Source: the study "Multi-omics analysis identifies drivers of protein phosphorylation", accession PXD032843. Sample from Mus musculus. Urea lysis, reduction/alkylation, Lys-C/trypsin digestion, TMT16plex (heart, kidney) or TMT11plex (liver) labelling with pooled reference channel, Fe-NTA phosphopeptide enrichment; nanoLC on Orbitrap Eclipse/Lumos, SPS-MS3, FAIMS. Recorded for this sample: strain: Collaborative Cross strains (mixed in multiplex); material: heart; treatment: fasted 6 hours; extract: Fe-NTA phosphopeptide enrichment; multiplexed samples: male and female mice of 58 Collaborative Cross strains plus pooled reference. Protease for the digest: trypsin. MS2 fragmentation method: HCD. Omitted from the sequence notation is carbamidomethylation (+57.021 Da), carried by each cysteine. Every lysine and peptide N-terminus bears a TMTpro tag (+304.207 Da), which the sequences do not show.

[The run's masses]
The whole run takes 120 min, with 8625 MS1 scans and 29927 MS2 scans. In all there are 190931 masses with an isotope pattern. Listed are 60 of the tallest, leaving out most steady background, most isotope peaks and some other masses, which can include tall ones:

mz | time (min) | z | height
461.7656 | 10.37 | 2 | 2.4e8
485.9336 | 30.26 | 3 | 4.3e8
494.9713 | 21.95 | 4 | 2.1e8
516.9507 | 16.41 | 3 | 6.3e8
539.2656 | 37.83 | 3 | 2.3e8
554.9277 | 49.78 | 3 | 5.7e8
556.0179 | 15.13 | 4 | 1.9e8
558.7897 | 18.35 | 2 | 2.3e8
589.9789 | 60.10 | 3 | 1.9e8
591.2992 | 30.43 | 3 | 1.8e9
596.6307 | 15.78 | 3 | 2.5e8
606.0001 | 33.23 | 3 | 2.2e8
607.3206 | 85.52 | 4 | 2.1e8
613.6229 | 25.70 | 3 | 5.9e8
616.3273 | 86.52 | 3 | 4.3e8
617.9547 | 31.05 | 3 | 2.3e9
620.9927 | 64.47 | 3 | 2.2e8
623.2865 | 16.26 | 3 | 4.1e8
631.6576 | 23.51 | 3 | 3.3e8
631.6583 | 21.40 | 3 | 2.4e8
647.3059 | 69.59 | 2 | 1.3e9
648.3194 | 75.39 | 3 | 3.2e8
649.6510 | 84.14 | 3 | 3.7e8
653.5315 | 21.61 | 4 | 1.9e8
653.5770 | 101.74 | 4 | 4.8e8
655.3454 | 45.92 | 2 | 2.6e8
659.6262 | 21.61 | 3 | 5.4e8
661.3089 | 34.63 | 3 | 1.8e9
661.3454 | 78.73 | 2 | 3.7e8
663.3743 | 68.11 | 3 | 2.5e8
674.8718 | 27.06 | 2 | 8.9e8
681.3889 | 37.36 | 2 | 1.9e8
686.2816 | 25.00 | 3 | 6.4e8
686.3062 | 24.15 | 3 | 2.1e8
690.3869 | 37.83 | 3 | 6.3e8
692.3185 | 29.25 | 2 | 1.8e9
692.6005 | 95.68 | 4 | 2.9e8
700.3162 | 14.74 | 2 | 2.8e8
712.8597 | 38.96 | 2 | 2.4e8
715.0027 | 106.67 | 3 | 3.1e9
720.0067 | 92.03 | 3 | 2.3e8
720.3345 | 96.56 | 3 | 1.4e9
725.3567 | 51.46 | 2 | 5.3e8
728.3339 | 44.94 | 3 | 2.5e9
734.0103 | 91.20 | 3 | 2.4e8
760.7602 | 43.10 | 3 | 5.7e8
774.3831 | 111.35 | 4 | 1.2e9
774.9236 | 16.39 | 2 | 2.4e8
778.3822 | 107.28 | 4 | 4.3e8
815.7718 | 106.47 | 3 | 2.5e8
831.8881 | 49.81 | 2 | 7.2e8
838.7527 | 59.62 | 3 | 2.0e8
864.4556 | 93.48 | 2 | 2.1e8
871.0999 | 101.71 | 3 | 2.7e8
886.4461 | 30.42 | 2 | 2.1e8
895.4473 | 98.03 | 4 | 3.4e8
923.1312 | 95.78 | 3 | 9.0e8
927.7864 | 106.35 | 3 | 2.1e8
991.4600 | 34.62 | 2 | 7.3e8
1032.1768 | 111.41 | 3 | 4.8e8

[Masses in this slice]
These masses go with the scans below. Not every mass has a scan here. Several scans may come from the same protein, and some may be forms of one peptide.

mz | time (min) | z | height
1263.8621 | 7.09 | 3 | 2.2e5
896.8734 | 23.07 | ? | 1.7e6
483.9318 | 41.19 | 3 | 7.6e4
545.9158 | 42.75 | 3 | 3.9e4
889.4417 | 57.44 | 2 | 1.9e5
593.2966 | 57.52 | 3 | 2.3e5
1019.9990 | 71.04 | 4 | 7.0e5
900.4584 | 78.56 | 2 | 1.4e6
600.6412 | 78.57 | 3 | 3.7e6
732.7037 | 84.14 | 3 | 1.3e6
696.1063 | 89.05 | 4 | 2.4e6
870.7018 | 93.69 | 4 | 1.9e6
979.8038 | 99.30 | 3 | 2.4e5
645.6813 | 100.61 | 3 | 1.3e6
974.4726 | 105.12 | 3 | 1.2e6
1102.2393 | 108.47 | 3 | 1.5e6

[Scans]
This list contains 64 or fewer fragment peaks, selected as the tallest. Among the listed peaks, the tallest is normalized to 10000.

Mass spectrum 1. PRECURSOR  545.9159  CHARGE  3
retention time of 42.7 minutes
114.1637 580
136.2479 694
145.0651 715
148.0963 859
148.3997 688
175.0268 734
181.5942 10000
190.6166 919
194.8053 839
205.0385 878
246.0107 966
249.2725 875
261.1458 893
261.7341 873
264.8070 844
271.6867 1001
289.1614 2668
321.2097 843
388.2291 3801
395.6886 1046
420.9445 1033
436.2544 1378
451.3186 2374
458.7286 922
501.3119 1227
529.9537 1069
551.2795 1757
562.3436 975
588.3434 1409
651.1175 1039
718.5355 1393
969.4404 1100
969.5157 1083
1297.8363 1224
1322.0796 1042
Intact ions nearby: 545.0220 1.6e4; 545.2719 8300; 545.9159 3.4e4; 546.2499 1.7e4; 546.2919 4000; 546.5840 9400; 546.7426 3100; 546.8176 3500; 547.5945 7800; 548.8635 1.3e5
Putative IDs:
1. MDDS[Phospho]TNSLVGGR (65%)
2. MDDST[Phospho]NSLVGGR (30%)
Same sequence; the site is what is uncertain.
Annotation for the leading candidate:
388.2291	y4
289.1614	y3
551.2795	b2
588.3434	y6
436.2544	b1
501.3119	y5

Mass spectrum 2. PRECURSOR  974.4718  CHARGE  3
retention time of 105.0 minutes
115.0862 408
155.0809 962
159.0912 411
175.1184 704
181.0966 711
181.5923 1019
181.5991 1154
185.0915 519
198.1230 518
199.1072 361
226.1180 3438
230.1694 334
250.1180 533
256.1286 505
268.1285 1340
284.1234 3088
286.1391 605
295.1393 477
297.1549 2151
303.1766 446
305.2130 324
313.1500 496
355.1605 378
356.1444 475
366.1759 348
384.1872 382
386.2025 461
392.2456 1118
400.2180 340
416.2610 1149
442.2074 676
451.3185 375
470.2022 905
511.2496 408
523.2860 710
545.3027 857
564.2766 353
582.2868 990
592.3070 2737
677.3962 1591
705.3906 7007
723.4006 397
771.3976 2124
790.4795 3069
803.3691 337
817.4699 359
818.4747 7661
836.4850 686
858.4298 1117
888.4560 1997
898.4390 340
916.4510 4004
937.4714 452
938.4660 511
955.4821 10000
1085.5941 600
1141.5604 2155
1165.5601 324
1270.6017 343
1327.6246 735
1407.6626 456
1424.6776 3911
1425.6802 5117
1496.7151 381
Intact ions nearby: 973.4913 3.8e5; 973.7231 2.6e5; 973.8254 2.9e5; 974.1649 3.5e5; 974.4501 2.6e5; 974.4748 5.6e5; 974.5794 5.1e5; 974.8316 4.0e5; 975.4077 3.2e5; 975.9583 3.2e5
Putative IDs:
1. SMS[Phospho]LIPTSPQAPGEWPSPEELGAR (99%)
Annotation:
955.4821	y9
818.4747	b5-H3PO4
705.3906	b4-H3PO4
1425.6802	y13 iso1
916.4510	b5
1424.6776	y13
226.1180	int PQ
284.1234	int PGE
592.3070	b3-H3PO4
1141.5604	y10
297.1549	int PQA
771.3976	y7
888.4560	a5
268.1285	int PTS-H2O
416.2610	y4
392.2456	b1
858.4298	y8
582.2868	int PTSPQA
155.0809	int PG
470.2022	int PGEW
545.3027	y5
1327.6246	y12
181.0966	int PT-H2O
523.2860	b2
175.1184	y1
286.1391	int PTS
185.0915	int SP
198.1230	int PQ-CO
313.1500	int SPQ
295.1393	int SPQ-H2O
356.1444	int PEE
386.2025	y7(2+)
1407.6626	y13-NH3
937.4714	y9-H2O
303.1766	y3
159.0912	immonium W
511.2496	int PTSPQ
384.1872	int SPQA
355.1605	int APGE
199.1072	int PT
1270.6017	y11
898.4390	b5-H2O
803.3691	b4
305.2130	intact tag

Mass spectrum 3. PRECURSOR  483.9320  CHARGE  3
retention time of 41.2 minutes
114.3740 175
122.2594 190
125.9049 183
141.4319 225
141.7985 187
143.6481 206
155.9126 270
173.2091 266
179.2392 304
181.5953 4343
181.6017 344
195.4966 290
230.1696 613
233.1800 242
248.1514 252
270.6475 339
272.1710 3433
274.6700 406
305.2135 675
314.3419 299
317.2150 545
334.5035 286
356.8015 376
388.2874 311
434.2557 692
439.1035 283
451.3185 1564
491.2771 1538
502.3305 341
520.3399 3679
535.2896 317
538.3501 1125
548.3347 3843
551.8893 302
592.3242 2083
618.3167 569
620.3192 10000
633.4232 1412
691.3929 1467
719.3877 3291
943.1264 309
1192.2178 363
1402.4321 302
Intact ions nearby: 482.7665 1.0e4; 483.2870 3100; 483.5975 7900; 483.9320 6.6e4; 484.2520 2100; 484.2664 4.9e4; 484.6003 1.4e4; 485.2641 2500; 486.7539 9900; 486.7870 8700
Putative IDs:
1. EGEVIS[Phospho]K (98%)
Annotation:
620.3192	b3
520.3399	y2-H3PO4
719.3877	b4
592.3242	a3
451.3185	y1
491.2771	b2
691.3929	a4
633.4232	y3-H3PO4
434.2557	b1
305.2135	intact tag
618.3167	y2
317.2150	y3-H3PO4(2+)

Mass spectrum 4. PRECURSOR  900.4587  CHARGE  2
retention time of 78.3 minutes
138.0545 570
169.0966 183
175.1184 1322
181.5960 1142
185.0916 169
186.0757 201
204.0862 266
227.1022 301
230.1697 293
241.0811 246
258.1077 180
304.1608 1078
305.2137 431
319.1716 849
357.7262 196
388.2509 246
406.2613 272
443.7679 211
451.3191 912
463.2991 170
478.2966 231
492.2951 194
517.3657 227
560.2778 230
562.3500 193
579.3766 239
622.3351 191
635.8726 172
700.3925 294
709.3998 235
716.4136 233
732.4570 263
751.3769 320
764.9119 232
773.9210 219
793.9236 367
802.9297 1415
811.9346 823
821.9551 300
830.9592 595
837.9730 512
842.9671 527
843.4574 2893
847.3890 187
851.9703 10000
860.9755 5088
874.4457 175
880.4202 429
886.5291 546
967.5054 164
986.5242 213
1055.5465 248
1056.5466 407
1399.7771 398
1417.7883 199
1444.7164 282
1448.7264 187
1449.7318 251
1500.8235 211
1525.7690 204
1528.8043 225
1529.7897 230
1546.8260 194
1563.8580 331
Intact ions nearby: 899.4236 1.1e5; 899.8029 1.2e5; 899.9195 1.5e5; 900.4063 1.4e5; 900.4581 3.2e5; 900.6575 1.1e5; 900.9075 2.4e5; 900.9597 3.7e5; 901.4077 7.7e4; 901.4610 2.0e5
Putative IDs:
1. WRS[Phospho]LQQLAEER (90%)
Annotation:
175.1184	y1
304.1608	y2
305.2137	intact tag
1055.5465	b5
716.4136	b3-H3PO4
986.5242	y8
463.2991	a1

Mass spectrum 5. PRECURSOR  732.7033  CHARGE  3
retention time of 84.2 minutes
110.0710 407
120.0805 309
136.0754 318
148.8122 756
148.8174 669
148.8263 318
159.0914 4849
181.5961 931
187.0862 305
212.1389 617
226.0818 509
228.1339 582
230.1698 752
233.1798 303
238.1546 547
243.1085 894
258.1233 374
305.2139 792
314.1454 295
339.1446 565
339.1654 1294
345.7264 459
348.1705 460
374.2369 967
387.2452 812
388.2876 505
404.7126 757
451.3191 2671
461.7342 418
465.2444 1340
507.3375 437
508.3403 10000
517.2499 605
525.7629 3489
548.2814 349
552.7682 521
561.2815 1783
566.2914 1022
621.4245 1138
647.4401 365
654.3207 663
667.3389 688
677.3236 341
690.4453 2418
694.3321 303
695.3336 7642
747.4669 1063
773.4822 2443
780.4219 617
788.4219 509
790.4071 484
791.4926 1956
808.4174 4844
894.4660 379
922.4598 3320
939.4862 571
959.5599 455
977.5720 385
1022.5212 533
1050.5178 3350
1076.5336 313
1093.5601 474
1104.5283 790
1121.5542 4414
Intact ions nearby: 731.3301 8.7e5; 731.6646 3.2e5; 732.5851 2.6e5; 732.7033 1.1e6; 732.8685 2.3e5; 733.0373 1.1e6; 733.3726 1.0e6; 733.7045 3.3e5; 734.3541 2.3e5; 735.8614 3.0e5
Putative IDs:
1. CTELNQAWTS[Phospho]LGK (99%)
Annotation:
508.3403	y2
695.3336	b3
159.0914	immonium W
808.4174	b4
1121.5542	b7
1050.5178	b6
922.4598	b5
451.3191	y1
690.4453	y4-H3PO4
791.4926	y5-H3PO4
465.2444	b1
621.4245	y3
566.2914	b2
243.1085	int NQ
305.2139	intact tag
1104.5283	b7-NH3
667.3389	a3
780.4219	a4
228.1339	int LN
1022.5212	a6
788.4219	y4
790.4071	b4-H2O
1093.5601	a7
345.7264	y4-H3PO4(2+)
977.5720	y6-H3PO4
894.4660	a5
258.1233	int AW
548.2814	b2-H2O
677.3236	b3-H2O
314.1454	int NQA

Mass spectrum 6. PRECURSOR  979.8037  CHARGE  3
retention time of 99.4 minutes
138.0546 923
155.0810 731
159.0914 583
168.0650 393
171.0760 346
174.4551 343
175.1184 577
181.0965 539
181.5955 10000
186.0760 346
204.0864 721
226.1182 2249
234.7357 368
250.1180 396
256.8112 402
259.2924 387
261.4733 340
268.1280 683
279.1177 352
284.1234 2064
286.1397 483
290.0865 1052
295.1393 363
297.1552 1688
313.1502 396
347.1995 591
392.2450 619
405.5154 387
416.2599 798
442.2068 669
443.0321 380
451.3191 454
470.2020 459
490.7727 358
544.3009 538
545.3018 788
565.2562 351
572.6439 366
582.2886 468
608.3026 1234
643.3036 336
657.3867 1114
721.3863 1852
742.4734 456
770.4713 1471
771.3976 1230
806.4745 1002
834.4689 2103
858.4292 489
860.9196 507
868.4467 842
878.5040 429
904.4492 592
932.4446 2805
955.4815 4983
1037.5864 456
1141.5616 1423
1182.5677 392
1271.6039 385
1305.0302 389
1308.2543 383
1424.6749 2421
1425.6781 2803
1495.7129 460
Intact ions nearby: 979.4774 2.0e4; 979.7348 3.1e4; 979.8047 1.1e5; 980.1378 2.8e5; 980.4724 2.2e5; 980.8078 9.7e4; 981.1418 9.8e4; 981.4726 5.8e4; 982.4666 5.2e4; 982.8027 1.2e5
Relative to scan 2, this peptide measures about 16.00 Da heavier. Shared peaks include scan 2's y1, y4, y5, y7, y8, y9, y10 and y13. Moved by the same mass: scan 2's b5 to 932.4446.
Putative IDs:
1. SM[Oxidation]S[Phospho]LIPTSPQAPGEWPSPEELGAR (98%)
Annotation:
955.4815	y9
932.4446	b5
1425.6781	y13 iso1
1424.6749	y13
226.1182	int PQ
834.4689	b5-H3PO4
284.1234	int PGE
721.3863	b4-H3PO4
297.1552	int PQA
1141.5616	y10
608.3026	b3-H3PO4
771.3976	y7
868.4467	b5-CH4SO
416.2599	y4
545.3018	y5
155.0810	int PG
268.1280	int PTS-H2O
392.2450	b1
904.4492	a5
159.0914	immonium W
175.1184	y1
860.9196	y16(2+)
858.4292	y8
286.1397	int PTS
582.2886	int PTSPQA
1495.7129	y14
470.2020	int PGEW
313.1502	int SPQ
295.1393	int SPQ-H2O

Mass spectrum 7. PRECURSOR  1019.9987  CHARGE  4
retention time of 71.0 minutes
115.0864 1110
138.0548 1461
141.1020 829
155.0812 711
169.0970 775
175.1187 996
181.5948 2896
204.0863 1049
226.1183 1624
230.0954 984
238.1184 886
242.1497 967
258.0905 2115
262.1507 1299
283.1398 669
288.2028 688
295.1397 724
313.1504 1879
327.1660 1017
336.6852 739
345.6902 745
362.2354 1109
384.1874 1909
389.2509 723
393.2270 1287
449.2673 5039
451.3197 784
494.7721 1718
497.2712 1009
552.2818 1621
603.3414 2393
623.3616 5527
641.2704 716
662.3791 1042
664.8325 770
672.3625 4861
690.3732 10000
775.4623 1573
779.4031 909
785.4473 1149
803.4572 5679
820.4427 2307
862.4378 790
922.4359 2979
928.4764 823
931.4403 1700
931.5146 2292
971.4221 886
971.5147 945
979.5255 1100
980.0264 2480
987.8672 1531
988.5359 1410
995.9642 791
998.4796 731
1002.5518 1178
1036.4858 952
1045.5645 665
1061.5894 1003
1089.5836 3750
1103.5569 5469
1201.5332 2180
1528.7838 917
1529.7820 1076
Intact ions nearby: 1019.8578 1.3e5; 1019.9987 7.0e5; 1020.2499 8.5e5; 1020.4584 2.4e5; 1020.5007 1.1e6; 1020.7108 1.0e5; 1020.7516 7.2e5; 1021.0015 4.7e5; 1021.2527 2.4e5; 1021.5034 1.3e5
Putative IDs:
1. GSPGSIQGTPCPGTQLGPQPAASPSQLPADQS[Phospho]PHTLR (90%)
Annotation:
690.3732	b5
803.4572	b6
623.3616	y5
1103.5569	y10-H3PO4
449.2673	b2
672.3625	b5-H2O
1089.5836	b9
603.3414	b4
820.4427	y7-H3PO4
931.5146	b7
1201.5332	y10
258.0905	int PC
384.1874	int QGTP
313.1504	int PSQ
226.1183	int PQ
552.2818	y10-H3PO4(2+)
775.4623	a6
988.5359	b8
785.4473	b6-H2O
362.2354	b1
1529.7820	y14-H3PO4 iso1
662.3791	a5
327.1660	int PAAS
497.2712	int PGTQL
1061.5894	a9
175.1187	y1
230.0954	int PC-CO
242.1497	int IQ
971.5147	b8-NH3
1528.7838	y14-H3PO4
141.1020	int PA-CO
169.0970	int PA
295.1397	int PSQ-H2O
389.2509	y3
641.2704	int PCPGTQ
155.0812	int PG
288.2028	y2
283.1398	int GPQ

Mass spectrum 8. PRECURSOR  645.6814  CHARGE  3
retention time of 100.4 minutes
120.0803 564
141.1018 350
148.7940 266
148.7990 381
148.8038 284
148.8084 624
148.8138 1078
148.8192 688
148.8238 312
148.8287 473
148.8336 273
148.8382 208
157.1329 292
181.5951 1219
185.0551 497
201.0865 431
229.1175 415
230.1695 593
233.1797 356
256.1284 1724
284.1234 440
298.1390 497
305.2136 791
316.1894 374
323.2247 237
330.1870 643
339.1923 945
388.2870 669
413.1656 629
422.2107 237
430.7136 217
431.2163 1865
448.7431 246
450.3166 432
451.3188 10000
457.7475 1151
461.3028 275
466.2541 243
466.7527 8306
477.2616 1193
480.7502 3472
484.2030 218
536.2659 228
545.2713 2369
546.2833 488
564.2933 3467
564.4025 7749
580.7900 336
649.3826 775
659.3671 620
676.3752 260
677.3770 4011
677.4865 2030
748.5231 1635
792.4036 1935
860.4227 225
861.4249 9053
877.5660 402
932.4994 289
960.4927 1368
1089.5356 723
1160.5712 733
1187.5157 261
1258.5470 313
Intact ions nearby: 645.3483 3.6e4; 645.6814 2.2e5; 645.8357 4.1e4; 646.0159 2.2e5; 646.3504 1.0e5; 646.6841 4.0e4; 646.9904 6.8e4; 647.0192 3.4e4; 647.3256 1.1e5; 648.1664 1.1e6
Putative IDs:
1. GDSLDS[Phospho]VEALIK (50%)
2. GDSLDS[Phospho]VEALLK (50%)
Leucine and isoleucine cannot be told apart here.
Annotation for the leading candidate:
451.3188	y1
861.4249	b6-H3PO4
564.4025	y2
677.3770	b4
564.2933	b3
677.4865	y3
792.4036	b5
748.5231	y4
960.4927	b7-H3PO4
477.2616	b2
305.2136	intact tag
649.3826	a4
1160.5712	b9-H3PO4
1089.5356	b8-H3PO4
659.3671	b4-H2O
546.2833	b3-H2O
201.0865	int EA
229.1175	int LD
877.5660	y5
1258.5470	b9
1187.5157	b8

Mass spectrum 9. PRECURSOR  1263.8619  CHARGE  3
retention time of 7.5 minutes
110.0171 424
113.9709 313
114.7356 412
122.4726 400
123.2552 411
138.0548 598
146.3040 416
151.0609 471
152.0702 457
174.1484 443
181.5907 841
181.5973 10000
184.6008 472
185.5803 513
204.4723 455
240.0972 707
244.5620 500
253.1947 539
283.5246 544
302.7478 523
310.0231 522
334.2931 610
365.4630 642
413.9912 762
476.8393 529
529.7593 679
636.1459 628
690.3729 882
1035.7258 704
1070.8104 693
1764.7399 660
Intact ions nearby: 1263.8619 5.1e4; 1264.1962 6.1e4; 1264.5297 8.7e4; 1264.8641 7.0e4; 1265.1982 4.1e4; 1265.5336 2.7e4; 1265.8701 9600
Putative IDs: unknown

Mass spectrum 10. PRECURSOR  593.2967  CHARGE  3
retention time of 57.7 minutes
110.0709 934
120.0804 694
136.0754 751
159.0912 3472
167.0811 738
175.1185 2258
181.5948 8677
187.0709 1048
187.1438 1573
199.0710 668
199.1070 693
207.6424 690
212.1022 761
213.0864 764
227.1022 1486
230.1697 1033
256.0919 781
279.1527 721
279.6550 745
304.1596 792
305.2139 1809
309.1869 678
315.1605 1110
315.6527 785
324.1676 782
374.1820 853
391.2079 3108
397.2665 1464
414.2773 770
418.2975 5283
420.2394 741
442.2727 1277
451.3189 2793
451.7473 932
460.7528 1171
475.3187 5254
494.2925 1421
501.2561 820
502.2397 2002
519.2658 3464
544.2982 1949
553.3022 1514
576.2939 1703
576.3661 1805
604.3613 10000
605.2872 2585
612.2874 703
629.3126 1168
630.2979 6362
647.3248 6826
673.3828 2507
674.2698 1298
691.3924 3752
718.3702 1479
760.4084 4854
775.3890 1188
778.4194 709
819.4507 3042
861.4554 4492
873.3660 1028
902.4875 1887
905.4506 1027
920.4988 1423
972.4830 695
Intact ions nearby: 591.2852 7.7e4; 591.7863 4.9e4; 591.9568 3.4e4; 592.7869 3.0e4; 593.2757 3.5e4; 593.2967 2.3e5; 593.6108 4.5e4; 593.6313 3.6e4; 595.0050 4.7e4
Putative IDs:
1. LGESQTLQQFS[Phospho]R (99%)
Annotation:
604.3613	b3
647.3248	y5-H3PO4
418.2975	b1
475.3187	b2
760.4084	y6-H3PO4
861.4554	y7-H3PO4
691.3924	b4
519.2658	y4-H3PO4
391.2079	y3-H3PO4
819.4507	b5
673.3828	b4-H2O
175.1185	y1
902.4875	b6-H2O
305.2139	intact tag
576.3661	a3
920.4988	b6
187.0709	int GE
324.1676	y5-H3PO4(2+)
120.0804	immonium F

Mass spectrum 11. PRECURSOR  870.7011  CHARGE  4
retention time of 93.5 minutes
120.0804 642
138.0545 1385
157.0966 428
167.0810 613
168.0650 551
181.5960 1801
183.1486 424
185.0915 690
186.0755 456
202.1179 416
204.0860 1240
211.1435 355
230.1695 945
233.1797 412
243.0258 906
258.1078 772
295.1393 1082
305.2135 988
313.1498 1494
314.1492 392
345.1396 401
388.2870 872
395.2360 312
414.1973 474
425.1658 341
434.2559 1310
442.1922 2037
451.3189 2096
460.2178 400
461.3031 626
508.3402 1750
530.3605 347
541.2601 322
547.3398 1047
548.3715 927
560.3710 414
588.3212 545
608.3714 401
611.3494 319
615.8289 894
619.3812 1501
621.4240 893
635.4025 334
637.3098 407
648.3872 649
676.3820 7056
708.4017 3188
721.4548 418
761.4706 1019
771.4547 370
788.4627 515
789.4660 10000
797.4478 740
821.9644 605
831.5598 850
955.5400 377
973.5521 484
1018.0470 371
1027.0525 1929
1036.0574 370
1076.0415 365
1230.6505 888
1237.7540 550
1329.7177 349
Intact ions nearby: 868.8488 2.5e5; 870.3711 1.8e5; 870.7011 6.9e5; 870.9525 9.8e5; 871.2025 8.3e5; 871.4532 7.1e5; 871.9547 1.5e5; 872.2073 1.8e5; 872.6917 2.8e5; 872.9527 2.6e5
Putative IDs:
1. ELELPSQEVPSFQGTES[Phospho]PKPCK (80%)
2. ELELPSQEVPSFQGT[Phospho]ESPKPCK (15%)
Same sequence; the site is what is uncertain.
Annotation for the leading candidate:
789.4660	b4
676.3820	b3
708.4017	y3
451.3189	y1
442.1922	int PSQE
1027.0525	y13-H3PO4(2+)
619.3812	y5(2+)
313.1498	int PSQ
434.2559	b1
295.1393	int PSQ-H2O
547.3398	b2
761.4706	a4
305.2135	intact tag
1230.6505	b8
258.1078	int QE
797.4478	y9-H3PO4(2+)
185.0915	int PS
648.3872	a3
120.0804	immonium F
167.0810	int PS-H2O
1237.7540	y5
973.5521	b6
157.0966	int PS-CO
183.1486	int LP-CO
345.1396	int SQE
460.2178	int PSFQ
955.5400	b6-H2O
771.4547	b4-H2O
1076.0415	y13(2+)
211.1435	int LP
1329.7177	b9
530.3605	int PK
541.2601	int PSQEV
611.3494	y2

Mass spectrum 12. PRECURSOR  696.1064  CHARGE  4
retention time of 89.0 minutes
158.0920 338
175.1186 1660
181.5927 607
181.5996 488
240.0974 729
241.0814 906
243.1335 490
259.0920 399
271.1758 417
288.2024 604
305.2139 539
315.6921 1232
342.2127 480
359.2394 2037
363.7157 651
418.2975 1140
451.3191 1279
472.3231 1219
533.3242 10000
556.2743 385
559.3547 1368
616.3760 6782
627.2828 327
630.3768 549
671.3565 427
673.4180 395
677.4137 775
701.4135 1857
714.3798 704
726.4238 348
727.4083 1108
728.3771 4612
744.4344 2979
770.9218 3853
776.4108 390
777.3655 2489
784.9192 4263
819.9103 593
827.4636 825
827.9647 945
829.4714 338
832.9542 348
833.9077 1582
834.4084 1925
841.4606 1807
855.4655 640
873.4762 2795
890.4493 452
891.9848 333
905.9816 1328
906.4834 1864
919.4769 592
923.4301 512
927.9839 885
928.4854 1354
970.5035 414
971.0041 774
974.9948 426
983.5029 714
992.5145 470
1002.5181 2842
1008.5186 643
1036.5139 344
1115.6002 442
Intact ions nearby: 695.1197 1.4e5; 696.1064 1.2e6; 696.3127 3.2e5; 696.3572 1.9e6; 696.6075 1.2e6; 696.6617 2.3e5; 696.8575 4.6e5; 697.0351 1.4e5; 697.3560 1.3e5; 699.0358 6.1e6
Putative IDs:
1. LDPAQS[Phospho]ASRENLLEEQGSIALR (70%)
2. LDPAQSAS[Phospho]RENLLEEQGSIALR (30%)
Same sequence; the site is what is uncertain.
Annotation for the leading candidate:
533.3242	b2
616.3760	y6
728.3771	b11-H3PO4(2+)
784.9192	b12-H3PO4(2+)
744.4344	y7
1002.5181	y9
873.4762	y8
777.3655	b11(2+)
359.2394	y3
834.4084	b12(2+) iso1
906.4834	b14-H3PO4(2+) iso1
701.4135	b4
841.4606	b13-H3PO4(2+)
175.1186	y1
833.9077	b12(2+)
559.3547	y5
928.4854	y17-H3PO4(2+) iso1
905.9816	b14-H3PO4(2+)
472.3231	y4
418.2975	b1
727.4083	y7-NH3
241.0814	int EE-H2O
927.9839	y17-H3PO4(2+)
971.0041	b15-H3PO4(2+) iso1
363.7157	y7-H2O(2+)
855.4655	y8-H2O
288.2024	y2
630.3768	b3
305.2139	intact tag
243.1335	int LE
342.2127	y3-NH3
890.4493	b13(2+)
1115.6002	y10
671.3565	b10-H3PO4(2+)
271.1758	y2-NH3
970.5035	b15-H3PO4(2+)
259.0920	int EE
673.4180	a4
726.4238	y7-H2O
158.0920	y1-NH3
829.4714	b5

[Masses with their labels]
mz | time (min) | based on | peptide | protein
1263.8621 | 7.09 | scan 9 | unlabelled | -
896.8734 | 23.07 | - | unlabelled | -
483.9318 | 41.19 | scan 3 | EGEVIS[Phospho]K | Cacnb2
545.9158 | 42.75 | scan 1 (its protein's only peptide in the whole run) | MDDS[Phospho]TNSLVGGR (site uncertain) | Stbd1 (rests on one peptide)
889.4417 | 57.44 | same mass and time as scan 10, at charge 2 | LGESQTLQQFS[Phospho]R | Sptan1
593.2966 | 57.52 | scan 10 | LGESQTLQQFS[Phospho]R | Sptan1
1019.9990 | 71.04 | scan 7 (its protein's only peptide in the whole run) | GSPGSIQGTPCPGTQLGPQPAASPSQLPADQS[Phospho]PHTLR | Arhgap44 (rests on one peptide)
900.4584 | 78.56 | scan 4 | WRS[Phospho]LQQLAEER | Sptan1
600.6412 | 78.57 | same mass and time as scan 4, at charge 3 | WRS[Phospho]LQQLAEER | Sptan1
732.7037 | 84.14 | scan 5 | CTELNQAWTS[Phospho]LGK | Sptan1
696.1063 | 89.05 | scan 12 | LDPAQS[Phospho]ASRENLLEEQGSIALR (site uncertain) | Sptan1
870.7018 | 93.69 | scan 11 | ELELPSQEVPSFQGTES[Phospho]PKPCK (site uncertain) | Rhbdf2
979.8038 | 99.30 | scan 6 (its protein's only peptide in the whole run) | SM[Oxidation]S[Phospho]LIPTSPQAPGEWPSPEELGAR | Samd4b (rests on one peptide)
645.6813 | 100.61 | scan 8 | GDSLDS[Phospho]VEALIK (I or L uncertain) | Sptan1
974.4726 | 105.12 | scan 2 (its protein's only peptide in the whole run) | SMS[Phospho]LIPTSPQAPGEWPSPEELGAR | Samd4b (rests on one peptide)
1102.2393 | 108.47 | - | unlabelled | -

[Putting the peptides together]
- Scans 4, 5, 8, 10 and 12: 5 peptides of Spectrin alpha chain, non-erythrocytic 1 (Sptan1, P16546). These scans cover residues 496-507, 1024-1045, 1215-1225, 1314-1326 and 1547-1558 of its 2472 residues.